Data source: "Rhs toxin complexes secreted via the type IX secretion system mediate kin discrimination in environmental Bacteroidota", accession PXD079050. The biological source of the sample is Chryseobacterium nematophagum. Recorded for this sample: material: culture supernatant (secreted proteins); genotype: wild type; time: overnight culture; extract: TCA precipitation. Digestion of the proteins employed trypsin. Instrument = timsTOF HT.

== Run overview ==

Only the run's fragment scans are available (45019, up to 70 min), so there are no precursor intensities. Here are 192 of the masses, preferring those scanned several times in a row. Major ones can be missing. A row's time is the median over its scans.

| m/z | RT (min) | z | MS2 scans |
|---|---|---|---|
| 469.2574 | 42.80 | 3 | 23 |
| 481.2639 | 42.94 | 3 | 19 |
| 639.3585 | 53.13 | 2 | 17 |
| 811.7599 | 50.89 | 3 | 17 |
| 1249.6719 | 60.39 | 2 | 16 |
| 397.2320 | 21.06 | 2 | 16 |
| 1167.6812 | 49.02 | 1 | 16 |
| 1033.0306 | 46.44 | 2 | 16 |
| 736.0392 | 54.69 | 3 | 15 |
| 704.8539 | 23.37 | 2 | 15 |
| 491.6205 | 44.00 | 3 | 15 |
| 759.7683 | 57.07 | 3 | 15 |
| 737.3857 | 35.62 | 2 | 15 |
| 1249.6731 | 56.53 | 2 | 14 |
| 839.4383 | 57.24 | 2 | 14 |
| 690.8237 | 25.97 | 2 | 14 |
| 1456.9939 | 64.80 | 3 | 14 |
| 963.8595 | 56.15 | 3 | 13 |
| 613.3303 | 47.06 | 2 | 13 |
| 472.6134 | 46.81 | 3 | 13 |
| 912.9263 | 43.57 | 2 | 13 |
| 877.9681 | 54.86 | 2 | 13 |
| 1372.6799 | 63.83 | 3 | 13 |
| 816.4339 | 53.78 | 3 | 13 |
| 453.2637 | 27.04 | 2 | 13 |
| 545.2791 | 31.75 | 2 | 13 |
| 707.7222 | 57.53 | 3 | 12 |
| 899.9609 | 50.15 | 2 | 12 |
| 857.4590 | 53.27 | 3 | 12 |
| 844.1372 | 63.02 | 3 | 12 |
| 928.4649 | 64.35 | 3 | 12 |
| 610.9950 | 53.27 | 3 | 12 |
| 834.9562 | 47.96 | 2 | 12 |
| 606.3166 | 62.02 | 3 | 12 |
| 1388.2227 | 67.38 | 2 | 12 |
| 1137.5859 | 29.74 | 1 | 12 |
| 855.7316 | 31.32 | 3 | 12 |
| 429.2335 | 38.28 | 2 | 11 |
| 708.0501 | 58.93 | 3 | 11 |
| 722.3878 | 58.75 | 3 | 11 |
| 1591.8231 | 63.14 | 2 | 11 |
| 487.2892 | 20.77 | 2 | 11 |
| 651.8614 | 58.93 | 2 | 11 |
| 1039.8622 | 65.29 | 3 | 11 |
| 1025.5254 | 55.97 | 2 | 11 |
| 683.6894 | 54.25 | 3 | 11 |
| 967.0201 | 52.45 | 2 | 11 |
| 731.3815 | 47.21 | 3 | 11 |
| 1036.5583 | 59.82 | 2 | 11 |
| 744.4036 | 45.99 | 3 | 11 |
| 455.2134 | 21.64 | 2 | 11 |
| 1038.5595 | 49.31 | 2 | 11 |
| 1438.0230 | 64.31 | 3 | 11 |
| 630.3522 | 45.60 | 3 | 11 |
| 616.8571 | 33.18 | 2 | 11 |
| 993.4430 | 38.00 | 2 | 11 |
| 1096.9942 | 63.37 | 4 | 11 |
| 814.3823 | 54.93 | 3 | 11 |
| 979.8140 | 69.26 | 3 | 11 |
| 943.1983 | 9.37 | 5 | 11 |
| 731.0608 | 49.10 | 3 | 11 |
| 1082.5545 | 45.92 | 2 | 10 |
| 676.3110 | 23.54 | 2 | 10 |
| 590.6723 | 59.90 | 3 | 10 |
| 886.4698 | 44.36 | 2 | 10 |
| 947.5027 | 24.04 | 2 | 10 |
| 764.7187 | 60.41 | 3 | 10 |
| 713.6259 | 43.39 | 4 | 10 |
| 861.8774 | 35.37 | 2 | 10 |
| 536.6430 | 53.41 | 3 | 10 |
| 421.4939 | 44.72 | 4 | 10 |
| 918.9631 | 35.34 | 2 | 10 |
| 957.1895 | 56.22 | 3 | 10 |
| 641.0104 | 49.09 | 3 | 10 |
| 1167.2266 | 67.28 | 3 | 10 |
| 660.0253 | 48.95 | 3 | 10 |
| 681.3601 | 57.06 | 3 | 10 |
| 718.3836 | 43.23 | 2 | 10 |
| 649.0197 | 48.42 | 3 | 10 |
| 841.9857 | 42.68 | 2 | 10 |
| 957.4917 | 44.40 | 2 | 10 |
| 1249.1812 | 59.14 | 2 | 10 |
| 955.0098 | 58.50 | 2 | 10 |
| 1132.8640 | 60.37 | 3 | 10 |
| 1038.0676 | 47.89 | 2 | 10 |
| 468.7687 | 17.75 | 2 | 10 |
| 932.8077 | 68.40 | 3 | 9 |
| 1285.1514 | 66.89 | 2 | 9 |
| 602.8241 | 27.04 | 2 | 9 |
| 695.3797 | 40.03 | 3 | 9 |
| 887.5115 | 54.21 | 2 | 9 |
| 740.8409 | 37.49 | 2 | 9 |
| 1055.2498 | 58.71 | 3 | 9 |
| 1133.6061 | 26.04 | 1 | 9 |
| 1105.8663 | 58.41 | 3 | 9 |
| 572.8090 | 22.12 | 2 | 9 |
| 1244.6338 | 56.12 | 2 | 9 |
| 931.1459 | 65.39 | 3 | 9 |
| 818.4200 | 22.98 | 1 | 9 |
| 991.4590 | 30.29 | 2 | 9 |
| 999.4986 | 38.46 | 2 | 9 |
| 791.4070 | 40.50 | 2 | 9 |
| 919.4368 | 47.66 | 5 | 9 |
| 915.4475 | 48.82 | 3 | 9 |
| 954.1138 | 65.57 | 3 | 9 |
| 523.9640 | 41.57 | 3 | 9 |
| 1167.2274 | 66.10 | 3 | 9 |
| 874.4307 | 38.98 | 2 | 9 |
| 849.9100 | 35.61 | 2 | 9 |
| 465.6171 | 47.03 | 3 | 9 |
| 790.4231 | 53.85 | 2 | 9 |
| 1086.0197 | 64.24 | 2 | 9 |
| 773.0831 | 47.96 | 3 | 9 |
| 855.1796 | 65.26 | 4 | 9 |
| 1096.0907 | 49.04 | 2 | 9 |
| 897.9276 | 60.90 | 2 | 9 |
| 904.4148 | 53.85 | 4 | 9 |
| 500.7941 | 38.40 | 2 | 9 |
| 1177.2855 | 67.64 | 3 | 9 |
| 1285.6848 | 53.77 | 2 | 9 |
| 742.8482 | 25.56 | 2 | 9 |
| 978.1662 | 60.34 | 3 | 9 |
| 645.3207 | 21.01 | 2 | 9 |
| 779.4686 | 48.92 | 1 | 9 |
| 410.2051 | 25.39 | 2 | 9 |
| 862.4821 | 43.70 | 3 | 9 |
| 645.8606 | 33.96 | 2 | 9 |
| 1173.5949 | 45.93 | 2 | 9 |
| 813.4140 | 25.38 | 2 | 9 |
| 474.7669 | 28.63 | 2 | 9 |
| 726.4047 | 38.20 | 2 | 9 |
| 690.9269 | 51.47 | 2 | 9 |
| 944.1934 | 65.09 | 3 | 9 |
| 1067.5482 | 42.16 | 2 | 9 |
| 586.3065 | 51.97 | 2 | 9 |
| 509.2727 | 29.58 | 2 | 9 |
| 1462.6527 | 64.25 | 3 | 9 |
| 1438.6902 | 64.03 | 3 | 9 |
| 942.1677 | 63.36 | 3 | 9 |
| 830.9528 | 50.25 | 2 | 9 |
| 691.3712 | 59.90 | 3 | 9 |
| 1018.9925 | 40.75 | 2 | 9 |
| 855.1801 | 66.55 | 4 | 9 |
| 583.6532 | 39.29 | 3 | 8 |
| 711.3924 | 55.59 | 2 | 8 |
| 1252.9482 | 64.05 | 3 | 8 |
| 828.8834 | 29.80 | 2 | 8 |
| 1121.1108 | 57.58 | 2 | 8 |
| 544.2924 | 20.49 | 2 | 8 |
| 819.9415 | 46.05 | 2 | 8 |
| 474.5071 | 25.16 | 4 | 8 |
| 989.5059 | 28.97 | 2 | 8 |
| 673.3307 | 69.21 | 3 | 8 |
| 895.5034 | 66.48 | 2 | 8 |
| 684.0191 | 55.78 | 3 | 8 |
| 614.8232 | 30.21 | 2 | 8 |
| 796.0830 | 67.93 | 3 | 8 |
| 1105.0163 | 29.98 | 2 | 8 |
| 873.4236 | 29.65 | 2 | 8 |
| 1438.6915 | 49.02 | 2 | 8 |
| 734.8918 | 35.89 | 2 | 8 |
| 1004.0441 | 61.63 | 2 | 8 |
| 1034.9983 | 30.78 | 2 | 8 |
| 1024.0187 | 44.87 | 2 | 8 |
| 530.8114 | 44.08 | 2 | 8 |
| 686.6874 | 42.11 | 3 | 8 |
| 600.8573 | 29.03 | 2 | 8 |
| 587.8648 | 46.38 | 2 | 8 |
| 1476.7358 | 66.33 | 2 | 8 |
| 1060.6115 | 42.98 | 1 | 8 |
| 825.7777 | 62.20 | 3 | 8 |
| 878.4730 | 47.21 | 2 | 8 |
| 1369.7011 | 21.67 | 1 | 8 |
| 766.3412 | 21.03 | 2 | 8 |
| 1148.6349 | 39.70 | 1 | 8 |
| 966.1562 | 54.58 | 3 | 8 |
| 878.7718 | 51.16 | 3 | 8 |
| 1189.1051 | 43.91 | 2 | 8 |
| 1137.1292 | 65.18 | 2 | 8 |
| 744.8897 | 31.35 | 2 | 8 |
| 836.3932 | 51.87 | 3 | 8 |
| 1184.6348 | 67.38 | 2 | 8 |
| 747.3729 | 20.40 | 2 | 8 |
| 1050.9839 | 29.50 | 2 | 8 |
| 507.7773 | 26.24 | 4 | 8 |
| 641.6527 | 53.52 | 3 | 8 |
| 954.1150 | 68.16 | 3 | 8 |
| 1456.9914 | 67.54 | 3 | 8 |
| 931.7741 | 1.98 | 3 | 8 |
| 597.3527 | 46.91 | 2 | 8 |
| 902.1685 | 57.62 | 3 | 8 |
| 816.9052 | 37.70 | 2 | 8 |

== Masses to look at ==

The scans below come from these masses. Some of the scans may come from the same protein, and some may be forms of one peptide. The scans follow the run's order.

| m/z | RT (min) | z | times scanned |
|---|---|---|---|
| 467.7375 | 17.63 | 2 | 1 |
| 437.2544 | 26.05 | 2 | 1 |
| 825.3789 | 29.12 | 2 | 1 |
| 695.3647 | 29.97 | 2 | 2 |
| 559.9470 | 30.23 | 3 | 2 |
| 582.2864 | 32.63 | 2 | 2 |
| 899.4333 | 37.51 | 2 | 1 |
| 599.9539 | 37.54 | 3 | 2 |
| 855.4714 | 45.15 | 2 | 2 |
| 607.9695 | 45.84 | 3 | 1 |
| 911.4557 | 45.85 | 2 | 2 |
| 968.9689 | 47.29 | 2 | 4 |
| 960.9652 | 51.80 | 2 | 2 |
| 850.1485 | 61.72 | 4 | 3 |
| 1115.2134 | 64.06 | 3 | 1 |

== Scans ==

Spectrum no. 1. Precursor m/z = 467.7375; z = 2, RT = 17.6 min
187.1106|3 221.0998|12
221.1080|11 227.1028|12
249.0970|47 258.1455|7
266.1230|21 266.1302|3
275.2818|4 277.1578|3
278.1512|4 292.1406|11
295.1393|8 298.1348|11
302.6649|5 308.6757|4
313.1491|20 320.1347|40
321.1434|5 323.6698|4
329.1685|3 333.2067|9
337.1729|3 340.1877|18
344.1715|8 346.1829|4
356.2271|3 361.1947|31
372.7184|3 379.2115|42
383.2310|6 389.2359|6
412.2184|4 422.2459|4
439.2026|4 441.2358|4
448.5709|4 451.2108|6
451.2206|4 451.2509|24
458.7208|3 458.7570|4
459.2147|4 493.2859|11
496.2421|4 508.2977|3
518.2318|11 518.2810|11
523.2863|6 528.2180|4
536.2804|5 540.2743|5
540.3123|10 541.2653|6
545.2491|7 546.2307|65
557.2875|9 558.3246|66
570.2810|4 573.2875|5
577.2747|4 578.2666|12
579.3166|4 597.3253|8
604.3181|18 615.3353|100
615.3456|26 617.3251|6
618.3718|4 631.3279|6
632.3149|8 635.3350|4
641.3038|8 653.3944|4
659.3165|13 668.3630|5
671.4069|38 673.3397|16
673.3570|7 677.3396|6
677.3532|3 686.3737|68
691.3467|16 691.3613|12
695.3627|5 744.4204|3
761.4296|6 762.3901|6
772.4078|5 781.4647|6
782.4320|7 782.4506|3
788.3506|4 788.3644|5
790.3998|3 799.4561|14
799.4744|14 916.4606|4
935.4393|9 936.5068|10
Annotation: 389.2359 y3 | 518.2810 y4 | 615.3353 y5 | 686.3737 y6 | 412.2184 y7²⁺ | 249.0970 b2 | 320.1347 b3 | 546.2307 b5 | 659.3165 b6 | 788.3506 b7 | 258.1455 y2-H2O | 597.3253 y5-H2O | 668.3630 y6-H2O | 528.2180 b5-H2O | 641.3038 b6-H2O | 221.0998 a2 | 292.1406 a3 | 518.2318 a5 | 458.7208 prec-H2O²⁺ | 459.2147 prec-NH3²⁺ | 340.1877 int PEI
Assignment: [-17.0265]-QHAPEIEK
Confidence: 0.99

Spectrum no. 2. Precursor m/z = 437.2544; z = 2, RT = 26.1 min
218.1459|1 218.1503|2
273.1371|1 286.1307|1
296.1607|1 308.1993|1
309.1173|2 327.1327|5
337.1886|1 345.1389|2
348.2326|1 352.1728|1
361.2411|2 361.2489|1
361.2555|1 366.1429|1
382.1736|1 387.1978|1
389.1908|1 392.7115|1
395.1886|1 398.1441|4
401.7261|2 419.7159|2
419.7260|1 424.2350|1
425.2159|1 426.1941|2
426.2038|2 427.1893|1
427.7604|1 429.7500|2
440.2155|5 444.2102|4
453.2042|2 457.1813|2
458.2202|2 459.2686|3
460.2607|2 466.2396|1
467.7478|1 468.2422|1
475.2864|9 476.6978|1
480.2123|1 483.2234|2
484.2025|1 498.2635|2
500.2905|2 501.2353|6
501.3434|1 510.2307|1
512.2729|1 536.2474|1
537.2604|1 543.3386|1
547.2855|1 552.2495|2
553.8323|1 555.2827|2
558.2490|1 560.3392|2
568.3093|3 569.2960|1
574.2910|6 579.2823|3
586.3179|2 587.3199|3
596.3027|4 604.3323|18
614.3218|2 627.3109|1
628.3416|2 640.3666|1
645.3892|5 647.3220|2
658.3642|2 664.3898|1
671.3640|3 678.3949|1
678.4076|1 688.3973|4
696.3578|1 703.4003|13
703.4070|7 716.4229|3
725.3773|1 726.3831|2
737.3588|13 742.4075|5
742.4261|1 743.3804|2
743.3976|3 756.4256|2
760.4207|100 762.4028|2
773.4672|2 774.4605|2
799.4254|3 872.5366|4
Annotation: 361.2411 y3 | 475.2864 y4 | 604.3323 y5 | 703.4003 y6 | 760.4207 y7 | 614.3218 b6 | 586.3179 y5-H2O | 742.4075 y7-H2O | 743.3976 y7-NH3 | 596.3027 b6-H2O | 327.1327 int ENT-H2O | 345.1389 int ENT | 444.2102 int VENT
Assignment: LGVENTIK
Confidence: 0.99

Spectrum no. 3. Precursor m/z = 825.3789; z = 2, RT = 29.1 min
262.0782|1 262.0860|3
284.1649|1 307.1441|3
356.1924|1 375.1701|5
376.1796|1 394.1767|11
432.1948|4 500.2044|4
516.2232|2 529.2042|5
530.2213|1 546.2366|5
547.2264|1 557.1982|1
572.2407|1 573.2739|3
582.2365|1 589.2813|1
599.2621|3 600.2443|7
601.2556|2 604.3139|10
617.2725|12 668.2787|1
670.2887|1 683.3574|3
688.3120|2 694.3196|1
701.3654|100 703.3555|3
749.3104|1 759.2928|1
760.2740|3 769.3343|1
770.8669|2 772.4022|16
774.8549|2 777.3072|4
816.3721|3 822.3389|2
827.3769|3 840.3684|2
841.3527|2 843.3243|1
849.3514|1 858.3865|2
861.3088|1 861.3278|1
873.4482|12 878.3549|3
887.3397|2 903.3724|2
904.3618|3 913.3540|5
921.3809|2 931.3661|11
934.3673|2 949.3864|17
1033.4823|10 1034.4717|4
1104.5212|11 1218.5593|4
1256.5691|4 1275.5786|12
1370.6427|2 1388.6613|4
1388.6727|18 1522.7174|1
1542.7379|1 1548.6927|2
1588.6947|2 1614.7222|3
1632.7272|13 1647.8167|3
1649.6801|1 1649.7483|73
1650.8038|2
Annotation: 307.1441 y2 | 394.1767 y3 | 604.3139 y5 | 701.3654 y6 | 772.4022 y7 | 873.4482 y8 | 1033.4823 y9 | 1104.5212 y10 | 1218.5593 y11 | 1275.5786 y12 | 1388.6613 y13 | 1548.6927 y14 | 774.8549 y14²⁺ | 262.0860 b2 | 375.1701 b3 | 432.1948 b4 | 546.2366 b5 | 617.2725 b6 | 777.3072 b7 | 878.3549 b8 | 949.3864 b9 | 1256.5691 b12 | 683.3574 y6-H2O | 1370.6427 y13-H2O | 529.2042 b5-NH3 | 599.2621 b6-H2O | 600.2443 b6-NH3 | 759.2928 b7-H2O | 760.2740 b7-NH3 | 861.3278 b8-NH3 | 931.3661 b9-H2O | 589.2813 a6 | 749.3104 a7 | 816.3721 prec-H2O²⁺ | 1649.7483 prec | 356.1924 int LGNA
Assignment: TC[+57.0215]LGNAC[+57.0215]TAPPISC[+57.0215]K
Confidence: 0.99

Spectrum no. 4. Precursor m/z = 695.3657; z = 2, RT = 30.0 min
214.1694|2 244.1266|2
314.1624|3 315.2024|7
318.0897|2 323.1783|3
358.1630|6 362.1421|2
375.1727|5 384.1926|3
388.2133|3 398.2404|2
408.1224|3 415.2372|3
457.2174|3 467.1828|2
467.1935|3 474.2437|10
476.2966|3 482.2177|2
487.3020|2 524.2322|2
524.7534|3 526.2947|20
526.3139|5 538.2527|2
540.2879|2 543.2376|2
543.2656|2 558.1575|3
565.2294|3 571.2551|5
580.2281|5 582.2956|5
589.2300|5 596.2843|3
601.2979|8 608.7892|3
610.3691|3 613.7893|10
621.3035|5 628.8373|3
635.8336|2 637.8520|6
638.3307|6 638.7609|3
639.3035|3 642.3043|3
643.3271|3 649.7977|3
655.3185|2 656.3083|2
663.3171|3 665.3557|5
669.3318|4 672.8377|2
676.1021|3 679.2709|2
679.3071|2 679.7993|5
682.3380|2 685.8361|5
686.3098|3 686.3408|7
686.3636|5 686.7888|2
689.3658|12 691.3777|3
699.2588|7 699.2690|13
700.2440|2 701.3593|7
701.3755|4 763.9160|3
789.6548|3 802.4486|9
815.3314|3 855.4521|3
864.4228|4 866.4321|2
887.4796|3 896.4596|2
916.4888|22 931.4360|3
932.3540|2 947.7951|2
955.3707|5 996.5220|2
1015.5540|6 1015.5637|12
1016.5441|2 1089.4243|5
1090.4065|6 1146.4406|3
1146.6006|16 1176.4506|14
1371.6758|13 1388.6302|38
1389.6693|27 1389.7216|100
Annotation: 315.2024 y3 | 526.2947 y5 | 689.3658 y6 | 802.4486 y7 | 916.4888 y8 | 1015.5540 y9 | 1146.6006 y10 | 637.8520 y11²⁺ | 244.1266 b2 | 375.1727 b3 | 474.2437 b4 | 701.3593 b6 | 864.4228 b7 | 457.2174 b4-NH3 | 571.2551 b5-NH3 | 613.7893 b11-NH3²⁺ | 686.3636 prec-H2O²⁺ | 1389.7216 prec
Assignment: DKMVNIYPNPAK
Confidence: 0.99

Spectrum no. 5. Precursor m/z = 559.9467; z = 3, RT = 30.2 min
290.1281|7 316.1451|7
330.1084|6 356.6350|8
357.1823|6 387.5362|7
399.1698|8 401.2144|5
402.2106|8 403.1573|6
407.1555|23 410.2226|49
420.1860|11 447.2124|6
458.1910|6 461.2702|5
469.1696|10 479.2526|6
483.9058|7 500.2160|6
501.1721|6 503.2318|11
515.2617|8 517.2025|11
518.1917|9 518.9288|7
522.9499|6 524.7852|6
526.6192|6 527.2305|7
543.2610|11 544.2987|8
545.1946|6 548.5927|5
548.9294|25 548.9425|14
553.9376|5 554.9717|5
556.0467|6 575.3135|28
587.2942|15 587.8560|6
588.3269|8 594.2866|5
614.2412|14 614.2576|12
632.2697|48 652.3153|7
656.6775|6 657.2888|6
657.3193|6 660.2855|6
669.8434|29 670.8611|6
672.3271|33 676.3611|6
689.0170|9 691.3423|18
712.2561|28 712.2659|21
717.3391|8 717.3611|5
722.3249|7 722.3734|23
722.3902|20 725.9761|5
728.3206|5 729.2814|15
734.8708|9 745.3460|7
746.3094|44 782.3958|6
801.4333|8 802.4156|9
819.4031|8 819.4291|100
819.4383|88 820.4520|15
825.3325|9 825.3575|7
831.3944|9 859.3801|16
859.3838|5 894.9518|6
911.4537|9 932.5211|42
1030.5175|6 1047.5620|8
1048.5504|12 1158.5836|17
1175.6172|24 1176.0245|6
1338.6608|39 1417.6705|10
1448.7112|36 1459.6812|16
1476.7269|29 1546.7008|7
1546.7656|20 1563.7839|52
Annotation: 461.2702 y4 | 575.3135 y5 | 722.3902 y6 | 819.4383 y7 | 410.2226 y7²⁺ | 932.5211 y8 | 1047.5620 y9 | 1175.6172 y10 | 1338.6608 y11 | 669.8434 y11²⁺ | 1563.7839 y13 | 782.3958 y13²⁺ | 503.2318 b4 | 746.3094 b6 | 859.3838 b7 | 316.1451 y3-NH3 | 801.4333 y7-H2O | 802.4156 y7-NH3 | 401.2144 y7-H2O²⁺ | 1030.5175 y9-NH3 | 515.2617 y9-H2O²⁺ | 1158.5836 y10-NH3 | 1448.7112 y12-H2O | 1546.7656 y13-NH3 | 614.2576 b5-NH3 | 729.2814 b6-NH3 | 553.9376 prec-H2O³⁺ | 407.1555 int YQD | 420.1860 int QYQ | 632.2697 int PQYQD
Assignment: NPQYQDLPFNKGEK
Confidence: 0.99

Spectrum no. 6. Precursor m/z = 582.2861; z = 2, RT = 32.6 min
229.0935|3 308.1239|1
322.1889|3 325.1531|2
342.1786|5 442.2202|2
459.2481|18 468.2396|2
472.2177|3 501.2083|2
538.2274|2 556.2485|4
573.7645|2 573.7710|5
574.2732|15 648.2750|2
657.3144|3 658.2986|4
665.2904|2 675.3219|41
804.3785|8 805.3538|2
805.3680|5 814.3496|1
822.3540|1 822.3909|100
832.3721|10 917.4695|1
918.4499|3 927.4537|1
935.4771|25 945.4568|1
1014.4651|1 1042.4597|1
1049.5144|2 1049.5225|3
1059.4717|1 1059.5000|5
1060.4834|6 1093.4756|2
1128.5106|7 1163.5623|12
Annotation: 322.1889 y2 | 459.2481 y3 | 574.2732 y4 | 675.3219 y5 | 822.3909 y6 | 935.4771 y7 | 468.2396 y7²⁺ | 1049.5144 y8 | 229.0935 b2 | 342.1786 b3 | 442.2202 y3-NH3 | 657.3144 y5-H2O | 658.2986 y5-NH3 | 804.3785 y6-H2O | 805.3680 y6-NH3 | 917.4695 y7-H2O | 918.4499 y7-NH3 | 325.1531 b3-NH3 | 472.2177 b4-NH3 | 573.7710 prec-NH3²⁺ | 1163.5623 prec | 501.2083 int FTDH
Assignment: NNIFTDHFR
Confidence: 0.99

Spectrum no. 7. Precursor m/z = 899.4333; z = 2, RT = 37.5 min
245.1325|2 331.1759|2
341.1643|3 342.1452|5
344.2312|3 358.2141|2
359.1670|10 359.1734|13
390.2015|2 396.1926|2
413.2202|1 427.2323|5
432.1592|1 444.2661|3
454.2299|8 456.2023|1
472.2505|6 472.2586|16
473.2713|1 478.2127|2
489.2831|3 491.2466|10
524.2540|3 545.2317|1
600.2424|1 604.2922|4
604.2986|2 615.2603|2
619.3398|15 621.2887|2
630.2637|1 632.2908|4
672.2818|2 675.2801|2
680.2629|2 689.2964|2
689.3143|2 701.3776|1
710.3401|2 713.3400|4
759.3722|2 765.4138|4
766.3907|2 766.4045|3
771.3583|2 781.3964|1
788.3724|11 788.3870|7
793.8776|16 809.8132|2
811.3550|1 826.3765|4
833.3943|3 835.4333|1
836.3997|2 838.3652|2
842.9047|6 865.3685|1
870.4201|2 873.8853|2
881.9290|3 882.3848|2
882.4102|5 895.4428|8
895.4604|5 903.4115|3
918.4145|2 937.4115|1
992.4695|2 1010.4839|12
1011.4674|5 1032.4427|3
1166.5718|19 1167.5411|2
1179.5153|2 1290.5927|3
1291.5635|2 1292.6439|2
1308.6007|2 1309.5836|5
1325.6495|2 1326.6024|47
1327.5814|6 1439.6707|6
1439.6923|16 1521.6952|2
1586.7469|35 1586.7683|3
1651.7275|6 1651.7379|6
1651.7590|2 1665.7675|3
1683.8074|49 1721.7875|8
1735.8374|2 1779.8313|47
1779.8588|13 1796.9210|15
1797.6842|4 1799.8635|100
Annotation: 390.2015 y3 | 491.2466 y4 | 619.3398 y5 | 766.4045 y6 | 895.4604 y7 | 1010.4839 y8 | 1166.5718 y10 | 1326.6024 y11 | 1439.6923 y12 | 1586.7469 y13 | 793.8776 y13²⁺ | 1683.8074 y14 | 359.1734 b3 | 472.2586 b4 | 632.2908 b5 | 689.3143 b6 | 788.3724 b7 | 903.4115 b8 | 1032.4427 b9 | 1179.5153 b10 | 1651.7379 b14 | 826.3765 b14²⁺ | 992.4695 y8-H2O | 1308.6007 y11-H2O | 1309.5836 y11-NH3 | 1665.7675 y14-H2O | 833.3943 y14-H2O²⁺ | 341.1643 b3-H2O | 342.1452 b3-NH3 | 615.2603 b5-NH3 | 672.2818 b6-NH3 | 771.3583 b7-NH3 | 1290.5927 b11-NH3 | 331.1759 a3 | 604.2922 a5 | 358.2141 int PFI | 432.1592 int C[+57.0215]GVD | 478.2127 int FIC[+57.0215]G
Assignment: NPFIC[+57.0215]GVDEFKTQDK
Confidence: 0.99

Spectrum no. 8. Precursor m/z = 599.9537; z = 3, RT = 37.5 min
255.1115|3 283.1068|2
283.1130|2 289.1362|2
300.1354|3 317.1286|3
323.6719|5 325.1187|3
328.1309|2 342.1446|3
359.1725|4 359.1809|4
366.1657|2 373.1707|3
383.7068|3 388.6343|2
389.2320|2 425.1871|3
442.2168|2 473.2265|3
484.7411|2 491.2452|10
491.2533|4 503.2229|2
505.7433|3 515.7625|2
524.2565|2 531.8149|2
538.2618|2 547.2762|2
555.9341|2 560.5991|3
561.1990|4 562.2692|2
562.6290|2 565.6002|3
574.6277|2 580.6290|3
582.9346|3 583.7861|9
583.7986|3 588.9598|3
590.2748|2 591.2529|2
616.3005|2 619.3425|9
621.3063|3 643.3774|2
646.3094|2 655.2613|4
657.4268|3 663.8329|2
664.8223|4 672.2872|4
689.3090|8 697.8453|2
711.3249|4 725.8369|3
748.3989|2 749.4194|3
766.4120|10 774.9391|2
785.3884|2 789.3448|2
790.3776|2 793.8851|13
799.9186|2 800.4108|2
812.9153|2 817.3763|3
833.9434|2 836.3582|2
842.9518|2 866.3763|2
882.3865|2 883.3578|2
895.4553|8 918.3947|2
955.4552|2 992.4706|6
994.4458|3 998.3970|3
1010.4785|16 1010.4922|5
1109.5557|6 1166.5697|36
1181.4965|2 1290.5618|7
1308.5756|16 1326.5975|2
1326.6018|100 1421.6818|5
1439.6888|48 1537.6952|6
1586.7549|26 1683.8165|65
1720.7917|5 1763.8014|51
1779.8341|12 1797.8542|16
Same neutral mass as scan 7, in a different charge state and at about the same time. Shared peaks include scan 7's y7, y8, y10, y11, y12, y13, y13²⁺ and y14.
Annotation: 491.2452 y4 | 619.3425 y5 | 766.4120 y6 | 383.7068 y6²⁺ | 895.4553 y7 | 1010.4785 y8 | 505.7433 y8²⁺ | 1109.5557 y9 | 1166.5697 y10 | 583.7861 y10²⁺ | 1326.5975 y11 | 1439.6888 y12 | 1586.7549 y13 | 793.8851 y13²⁺ | 1683.8165 y14 | 359.1725 b3 | 689.3090 b6 | 373.1707 y3-NH3 | 748.3989 y6-H2O | 992.4706 y8-H2O | 1421.6818 y12-H2O | 342.1446 b3-NH3 | 672.2872 b6-NH3 | 817.3763 b14-H2O²⁺ | 1797.8542 prec | 317.1286 int C[+57.0215]GV
Assignment: NPFIC[+57.0215]GVDEFKTQDK
Confidence: 0.99

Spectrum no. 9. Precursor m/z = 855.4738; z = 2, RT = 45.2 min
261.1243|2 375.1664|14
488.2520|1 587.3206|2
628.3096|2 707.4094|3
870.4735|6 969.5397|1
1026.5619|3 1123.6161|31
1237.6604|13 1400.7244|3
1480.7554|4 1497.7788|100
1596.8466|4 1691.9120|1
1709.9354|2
Annotation: 707.4094 y6 | 870.4735 y7 | 969.5397 y8 | 1026.5619 y9 | 1123.6161 y10 | 1237.6604 y11 | 1400.7244 y12 | 1497.7788 y13 | 1596.8466 y14 | 587.3206 b5 | 1480.7554 y13-NH3 | 1709.9354 prec | 261.1243 int PY | 375.1664 int PYN | 628.3096 int PYNPGV
Assignment: IVPYNPGVYYQGIVK
Confidence: 0.99

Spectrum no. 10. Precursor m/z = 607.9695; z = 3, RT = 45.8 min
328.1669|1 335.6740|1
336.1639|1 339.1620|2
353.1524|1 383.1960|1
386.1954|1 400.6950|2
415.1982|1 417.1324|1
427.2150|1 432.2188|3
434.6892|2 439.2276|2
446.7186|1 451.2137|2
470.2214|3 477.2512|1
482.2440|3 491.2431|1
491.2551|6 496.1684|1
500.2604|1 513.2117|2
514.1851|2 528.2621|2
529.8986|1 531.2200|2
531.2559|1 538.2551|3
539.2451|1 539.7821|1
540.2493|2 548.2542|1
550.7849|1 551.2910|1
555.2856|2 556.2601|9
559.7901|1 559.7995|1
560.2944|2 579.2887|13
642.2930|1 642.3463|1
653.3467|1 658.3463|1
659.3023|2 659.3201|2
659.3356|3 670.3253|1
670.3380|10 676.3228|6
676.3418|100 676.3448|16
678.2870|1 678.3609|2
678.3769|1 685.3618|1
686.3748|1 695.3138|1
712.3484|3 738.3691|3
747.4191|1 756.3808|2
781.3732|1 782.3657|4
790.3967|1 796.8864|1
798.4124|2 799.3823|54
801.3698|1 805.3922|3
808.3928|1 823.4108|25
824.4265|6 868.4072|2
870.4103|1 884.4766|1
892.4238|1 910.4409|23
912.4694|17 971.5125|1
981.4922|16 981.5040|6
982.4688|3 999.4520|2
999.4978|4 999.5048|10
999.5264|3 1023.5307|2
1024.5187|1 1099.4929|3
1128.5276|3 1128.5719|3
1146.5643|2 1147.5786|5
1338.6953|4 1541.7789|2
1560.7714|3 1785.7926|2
Annotation: 432.2188 y4 | 579.2887 y5 | 676.3418 y6 | 823.4108 y7 | 910.4409 y8 | 1023.5307 y9 | 470.2214 b4 | 670.3380 b6 | 335.6740 b6²⁺ | 799.3823 b7 | 912.4694 b8 | 999.4978 b9 | 500.2604 b9²⁺ | 1146.5643 b10 | 781.3732 b14²⁺ | 415.1982 y4-NH3 | 659.3201 y6-NH3 | 892.4238 y8-H2O | 446.7186 y8-H2O²⁺ | 1560.7714 y14-H2O | 539.2451 b5-H2O | 782.3657 b7-NH3 | 981.4922 b9-H2O | 982.4688 b9-NH3 | 491.2431 b9-H2O²⁺ | 1128.5719 b10-H2O | 642.3463 a6 | 884.4766 a8 | 427.2150 int PESL | 556.2601 int PESLE
Assignment: DKPESLEISFPFNGNK
Confidence: 0.99

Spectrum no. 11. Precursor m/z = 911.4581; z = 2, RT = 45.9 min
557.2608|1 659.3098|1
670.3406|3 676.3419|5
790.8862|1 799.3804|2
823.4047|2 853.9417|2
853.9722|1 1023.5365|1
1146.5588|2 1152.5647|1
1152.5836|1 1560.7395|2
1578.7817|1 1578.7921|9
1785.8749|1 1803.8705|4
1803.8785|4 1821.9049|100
The same neutral mass as scan 10, in a different charge state and at about the same time. Recurring here: that scan's b6, b7, b10, y6, y7 and y9.
Annotation: 676.3419 y6 | 823.4047 y7 | 1023.5365 y9 | 1152.5647 y10 | 1578.7817 y14 | 853.9417 y15²⁺ | 557.2608 b5 | 670.3406 b6 | 799.3804 b7 | 1146.5588 b10 | 659.3098 y6-NH3 | 1560.7395 y14-H2O | 1821.9049 prec
Assignment: DKPESLEISFPFNGNK
Confidence: 0.90

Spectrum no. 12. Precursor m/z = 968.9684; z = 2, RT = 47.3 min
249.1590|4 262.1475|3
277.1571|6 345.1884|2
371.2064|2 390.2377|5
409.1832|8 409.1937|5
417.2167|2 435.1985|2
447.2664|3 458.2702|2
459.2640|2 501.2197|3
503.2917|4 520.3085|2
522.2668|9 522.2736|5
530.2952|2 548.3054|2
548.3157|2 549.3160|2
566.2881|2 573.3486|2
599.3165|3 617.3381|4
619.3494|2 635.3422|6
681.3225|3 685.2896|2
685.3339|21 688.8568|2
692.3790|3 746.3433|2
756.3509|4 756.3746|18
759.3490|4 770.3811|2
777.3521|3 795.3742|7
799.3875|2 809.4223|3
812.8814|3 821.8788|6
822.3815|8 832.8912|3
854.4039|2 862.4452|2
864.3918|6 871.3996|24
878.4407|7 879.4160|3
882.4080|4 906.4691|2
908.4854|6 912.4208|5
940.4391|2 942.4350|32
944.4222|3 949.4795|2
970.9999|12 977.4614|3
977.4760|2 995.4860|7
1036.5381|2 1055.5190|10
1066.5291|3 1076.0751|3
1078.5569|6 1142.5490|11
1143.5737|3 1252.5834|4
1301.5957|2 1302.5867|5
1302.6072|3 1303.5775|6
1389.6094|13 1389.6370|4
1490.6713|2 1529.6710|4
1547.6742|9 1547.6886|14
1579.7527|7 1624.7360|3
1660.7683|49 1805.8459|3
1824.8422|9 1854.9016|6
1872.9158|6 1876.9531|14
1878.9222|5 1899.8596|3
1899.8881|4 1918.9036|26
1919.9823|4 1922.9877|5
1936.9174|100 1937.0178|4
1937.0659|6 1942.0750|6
Annotation: 262.1475 y2 | 409.1832 y3 | 522.2736 y4 | 685.3339 y5 | 756.3746 y6 | 871.3996 y7 | 942.4350 y8 | 1055.5190 y9 | 1142.5490 y10 | 1302.5867 y11 | 1389.6094 y12 | 1490.6713 y13 | 1547.6886 y14 | 1660.7683 y15 | 912.4208 y16²⁺ | 277.1571 b2 | 390.2377 b3 | 447.2664 b4 | 548.3054 b5 | 635.3422 b6 | 795.3742 b7 | 882.4080 b8 | 995.4860 b9 | 1066.5291 b10 | 1252.5834 b12 | 345.1884 y3-CH4SO | 458.2702 y4-CH4SO | 692.3790 y6-CH4SO | 878.4407 y8-CH4SO | 1078.5569 y10-CH4SO | 1529.6710 y14-H2O | 821.8788 y15-H2O²⁺ | 822.3815 y15-NH3²⁺ | 1805.8459 y16-H2O | 530.2952 b5-H2O | 617.3381 b6-H2O | 777.3521 b7-H2O | 864.3918 b8-H2O | 977.4760 b9-H2O | 249.1590 a2 | 854.4039 a8 | 1936.9174 prec
Assignment: LYLGTSC[+57.0215]SLADAYLM[+15.9949]SR
Confidence: 0.99

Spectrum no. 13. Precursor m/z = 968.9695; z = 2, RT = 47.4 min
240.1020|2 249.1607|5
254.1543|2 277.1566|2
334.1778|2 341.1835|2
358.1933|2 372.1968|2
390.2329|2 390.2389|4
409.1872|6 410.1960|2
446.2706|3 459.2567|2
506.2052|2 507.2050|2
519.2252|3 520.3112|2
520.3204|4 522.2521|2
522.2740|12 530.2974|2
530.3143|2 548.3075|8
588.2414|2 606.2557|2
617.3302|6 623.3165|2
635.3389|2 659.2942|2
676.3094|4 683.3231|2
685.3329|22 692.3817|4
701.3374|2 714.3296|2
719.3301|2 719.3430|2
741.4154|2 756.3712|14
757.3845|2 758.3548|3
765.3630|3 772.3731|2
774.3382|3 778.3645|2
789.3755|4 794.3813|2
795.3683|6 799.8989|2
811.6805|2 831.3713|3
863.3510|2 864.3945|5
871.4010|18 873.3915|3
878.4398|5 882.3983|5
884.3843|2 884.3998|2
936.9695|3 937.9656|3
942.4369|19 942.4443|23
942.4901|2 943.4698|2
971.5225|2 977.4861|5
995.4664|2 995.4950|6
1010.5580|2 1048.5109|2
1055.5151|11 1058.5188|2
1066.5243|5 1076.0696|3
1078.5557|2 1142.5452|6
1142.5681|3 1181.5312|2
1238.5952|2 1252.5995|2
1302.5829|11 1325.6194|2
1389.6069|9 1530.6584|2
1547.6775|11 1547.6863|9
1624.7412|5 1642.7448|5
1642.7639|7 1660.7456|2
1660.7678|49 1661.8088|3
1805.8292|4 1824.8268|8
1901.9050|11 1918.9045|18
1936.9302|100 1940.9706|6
The same precursor as scan 12 and at about the same time. Shared peaks include that scan's y7, y8, y9, y10, y11, y12, y14 and y15.
Annotation: 409.1872 y3 | 522.2740 y4 | 685.3329 y5 | 756.3712 y6 | 871.4010 y7 | 942.4369 y8 | 1055.5151 y9 | 1142.5452 y10 | 1302.5829 y11 | 1389.6069 y12 | 1547.6863 y14 | 774.3382 y14²⁺ | 1660.7678 y15 | 277.1566 b2 | 390.2389 b3 | 548.3075 b5 | 635.3389 b6 | 795.3683 b7 | 882.3983 b8 | 995.4950 b9 | 1066.5243 b10 | 1181.5312 b11 | 1252.5995 b12 | 878.4398 y8-CH4SO | 1078.5557 y10-CH4SO | 1325.6194 y12-CH4SO | 1530.6584 y14-NH3 | 1642.7639 y15-H2O | 1805.8292 y16-H2O | 530.2974 b5-H2O | 617.3302 b6-H2O | 864.3945 b8-H2O | 977.4861 b9-H2O | 1048.5109 b10-H2O | 249.1607 a2 | 520.3112 a5 | 334.1778 int YLG
Assignment: LYLGTSC[+57.0215]SLADAYLM[+15.9949]SR
Confidence: 0.99

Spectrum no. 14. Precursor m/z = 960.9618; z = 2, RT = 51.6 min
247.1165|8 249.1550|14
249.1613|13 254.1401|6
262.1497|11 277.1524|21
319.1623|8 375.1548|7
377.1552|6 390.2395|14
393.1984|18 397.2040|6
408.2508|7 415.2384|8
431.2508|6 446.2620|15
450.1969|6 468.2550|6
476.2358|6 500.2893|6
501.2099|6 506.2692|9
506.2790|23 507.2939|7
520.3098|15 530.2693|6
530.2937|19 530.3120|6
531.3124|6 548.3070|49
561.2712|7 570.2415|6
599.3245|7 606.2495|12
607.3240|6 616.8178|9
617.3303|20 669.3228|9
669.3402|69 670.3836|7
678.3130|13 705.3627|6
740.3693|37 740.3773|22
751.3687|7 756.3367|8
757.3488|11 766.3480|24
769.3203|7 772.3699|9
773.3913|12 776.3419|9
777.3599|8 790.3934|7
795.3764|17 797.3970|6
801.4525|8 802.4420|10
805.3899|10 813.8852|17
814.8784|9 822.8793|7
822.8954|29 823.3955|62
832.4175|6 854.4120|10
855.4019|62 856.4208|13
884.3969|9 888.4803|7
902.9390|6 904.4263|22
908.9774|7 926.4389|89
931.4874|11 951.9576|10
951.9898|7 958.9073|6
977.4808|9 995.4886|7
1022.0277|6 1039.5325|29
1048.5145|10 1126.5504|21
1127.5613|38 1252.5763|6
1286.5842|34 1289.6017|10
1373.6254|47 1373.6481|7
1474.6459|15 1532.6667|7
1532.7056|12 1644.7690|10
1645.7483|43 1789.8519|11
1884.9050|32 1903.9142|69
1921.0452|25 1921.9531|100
Against scan 12, this peptide measures about 16.01 Da lighter. Shared peaks include that scan's b2, b3, b5, b7, b9, b12 and y2. Shifted by that mass: that scan's y6 to 740.3773, y7 to 855.4019, y8 to 926.4389, y10 to 1126.5504, y11 to 1286.5842.
Annotation: 262.1497 y2 | 393.1984 y3 | 506.2790 y4 | 669.3402 y5 | 740.3773 y6 | 855.4019 y7 | 926.4389 y8 | 1039.5325 y9 | 1126.5504 y10 | 1286.5842 y11 | 1373.6254 y12 | 1474.6459 y13 | 766.3480 y14²⁺ | 1644.7690 y15 | 822.8954 y15²⁺ | 904.4263 y16²⁺ | 277.1524 b2 | 390.2395 b3 | 548.3070 b5 | 795.3764 b7 | 995.4886 b9 | 1252.5763 b12 | 678.3130 y12-H2O²⁺ | 757.3488 y14-H2O²⁺ | 813.8852 y15-H2O²⁺ | 1789.8519 y16-H2O | 530.2937 b5-H2O | 617.3303 b6-H2O | 777.3599 b7-H2O | 977.4808 b9-H2O | 1048.5145 b10-H2O | 249.1613 a2 | 520.3098 a5 | 951.9576 prec-H2O²⁺
Assignment: LYLGTSC[+57.0215]SLADAYLMSR
Confidence: 0.99

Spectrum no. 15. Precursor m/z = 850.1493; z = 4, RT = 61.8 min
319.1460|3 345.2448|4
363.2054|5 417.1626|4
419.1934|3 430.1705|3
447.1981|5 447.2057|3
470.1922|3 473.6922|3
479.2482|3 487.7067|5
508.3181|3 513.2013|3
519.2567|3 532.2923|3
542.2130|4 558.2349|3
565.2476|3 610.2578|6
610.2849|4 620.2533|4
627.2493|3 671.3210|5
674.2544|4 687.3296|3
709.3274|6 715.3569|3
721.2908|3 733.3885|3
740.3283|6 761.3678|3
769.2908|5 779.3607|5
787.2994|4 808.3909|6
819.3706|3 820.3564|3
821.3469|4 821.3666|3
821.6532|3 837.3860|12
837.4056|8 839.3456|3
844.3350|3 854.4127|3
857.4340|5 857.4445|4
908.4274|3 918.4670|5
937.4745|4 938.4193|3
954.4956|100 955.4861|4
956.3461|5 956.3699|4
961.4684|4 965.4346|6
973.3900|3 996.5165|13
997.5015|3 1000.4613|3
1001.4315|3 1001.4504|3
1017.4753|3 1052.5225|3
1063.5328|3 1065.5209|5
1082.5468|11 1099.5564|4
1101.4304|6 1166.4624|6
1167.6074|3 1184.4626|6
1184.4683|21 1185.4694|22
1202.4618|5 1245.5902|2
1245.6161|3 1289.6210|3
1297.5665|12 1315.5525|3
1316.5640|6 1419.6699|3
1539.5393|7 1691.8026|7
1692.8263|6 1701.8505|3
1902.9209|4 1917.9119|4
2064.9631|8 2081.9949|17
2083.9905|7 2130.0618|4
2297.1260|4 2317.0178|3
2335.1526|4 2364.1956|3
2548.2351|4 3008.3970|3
Annotation: none
Assignment: no peptide assigned
Seems to contain ions of: ENQWDNWQTLYGGIQGFNYQPGYEYVVK (4+), giving 558.2349 b4 | 787.2994 b6 | 857.4445 y7 | 954.4956 y8 | 1082.5468 y9 | 1245.6161 y10 | 1691.8026 y14 | 2081.9949 y18

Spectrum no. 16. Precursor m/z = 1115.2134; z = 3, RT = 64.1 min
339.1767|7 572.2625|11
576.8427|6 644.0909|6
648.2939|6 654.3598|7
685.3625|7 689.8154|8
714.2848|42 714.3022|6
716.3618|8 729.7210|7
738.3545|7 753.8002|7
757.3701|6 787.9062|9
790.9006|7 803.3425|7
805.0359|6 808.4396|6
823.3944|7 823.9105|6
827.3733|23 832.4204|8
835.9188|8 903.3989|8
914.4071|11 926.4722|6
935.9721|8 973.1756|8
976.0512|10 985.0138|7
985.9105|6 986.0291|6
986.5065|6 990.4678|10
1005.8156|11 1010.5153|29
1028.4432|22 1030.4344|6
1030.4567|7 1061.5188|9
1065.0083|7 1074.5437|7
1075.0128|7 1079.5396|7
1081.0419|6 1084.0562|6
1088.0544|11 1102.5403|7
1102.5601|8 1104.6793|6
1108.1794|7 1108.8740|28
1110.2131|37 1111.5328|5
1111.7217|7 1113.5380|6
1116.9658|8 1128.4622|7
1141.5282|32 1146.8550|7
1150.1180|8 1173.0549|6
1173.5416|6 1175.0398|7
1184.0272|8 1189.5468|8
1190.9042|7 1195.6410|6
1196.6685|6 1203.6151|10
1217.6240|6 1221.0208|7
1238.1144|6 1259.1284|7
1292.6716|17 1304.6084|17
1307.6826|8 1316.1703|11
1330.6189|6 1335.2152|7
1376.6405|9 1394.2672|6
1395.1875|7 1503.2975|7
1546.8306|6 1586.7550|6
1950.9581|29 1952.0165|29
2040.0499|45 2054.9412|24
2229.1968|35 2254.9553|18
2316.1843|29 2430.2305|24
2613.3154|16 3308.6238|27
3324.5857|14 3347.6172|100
Annotation: 714.2848 y5 | 827.3733 y6 | 914.4071 y7 | 1028.4432 y8 | 1141.5282 y9 | 1304.6084 y10 | 1075.0128 y19²⁺ | 648.2939 b6 | 832.4204 b8 | 1195.6410 b11 | 790.9006 b15²⁺ | 985.0138 b19²⁺ | 2040.0499 b20 | 2316.1843 b22 | 2430.2305 b23 | 1259.1284 b24²⁺ | 823.3944 y14-NH3²⁺ | 1292.6716 b12-NH3 | 926.4722 b18-H2O²⁺ | 1950.9581 b19-H2O | 2613.3154 b25-NH3
Assignment: LTFNGDLAHLINSPSTTSVAYLNSLC[+57.0215]TDYR
Confidence: 0.90

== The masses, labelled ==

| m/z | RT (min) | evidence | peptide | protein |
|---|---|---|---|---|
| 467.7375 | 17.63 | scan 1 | [-17.0265]-QHAPEIEK | NifU family protein (A0A3M7TFJ0) |
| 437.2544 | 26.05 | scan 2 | LGVENTIK | NifU family protein (A0A3M7TFJ0) |
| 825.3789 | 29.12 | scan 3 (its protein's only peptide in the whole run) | TC[+57.0215]LGNAC[+57.0215]TAPPISC[+57.0215]K | T9SS C-terminal target domain-containing protein (A0A3M7L7T7) (rests on one peptide) |
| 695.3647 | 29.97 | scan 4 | DKMVNIYPNPAK | T9SS C-terminal target domain-containing protein (A0A3M7L6U2) |
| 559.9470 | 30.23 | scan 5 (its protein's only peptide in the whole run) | NPQYQDLPFNKGEK | RNA-binding protein (A0A3M7L6K9) (rests on one peptide) |
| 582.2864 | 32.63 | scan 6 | NNIFTDHFR | T9SS C-terminal target domain-containing protein (A0A3M7L6U2) |
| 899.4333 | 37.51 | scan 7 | NPFIC[+57.0215]GVDEFKTQDK | T9SS C-terminal target domain-containing protein (A0A3M7L6U2) |
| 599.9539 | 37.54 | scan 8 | NPFIC[+57.0215]GVDEFKTQDK | T9SS C-terminal target domain-containing protein (A0A3M7L6U2) |
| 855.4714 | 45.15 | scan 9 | IVPYNPGVYYQGIVK | T9SS C-terminal target domain-containing protein (A0A3M7L6U2) |
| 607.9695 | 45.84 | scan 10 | DKPESLEISFPFNGNK | T9SS C-terminal target domain-containing protein (A0A3M7L6U2) |
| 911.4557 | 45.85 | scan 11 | DKPESLEISFPFNGNK | T9SS C-terminal target domain-containing protein (A0A3M7L6U2) |
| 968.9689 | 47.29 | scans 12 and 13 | LYLGTSC[+57.0215]SLADAYLM[+15.9949]SR | T9SS C-terminal target domain-containing protein (A0A3M7L6U2) |
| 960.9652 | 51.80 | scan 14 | LYLGTSC[+57.0215]SLADAYLMSR | T9SS C-terminal target domain-containing protein (A0A3M7L6U2) |
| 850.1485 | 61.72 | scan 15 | unknown | - |
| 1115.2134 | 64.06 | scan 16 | LTFNGDLAHLINSPSTTSVAYLNSLC[+57.0215]TDYR | T9SS C-terminal target domain-containing protein (A0A3M7L6U2) |

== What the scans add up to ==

- Scans 1 and 2: 2 peptides of NifU family protein (D1631_07335, A0A3M7TFJ0). These scans cover residues 62-77 of its 82 residues.
- Scans 4, 6, 7, 8, 9, 10, 11, 12, 13, 14 and 16: 7 peptides of T9SS C-terminal target domain-containing protein (D1632_11810, A0A3M7L6U2). These scans cover residues 80-95, 104-112, 120-134, 185-199, 293-322, 501-517 and 645-656 of its 721 residues.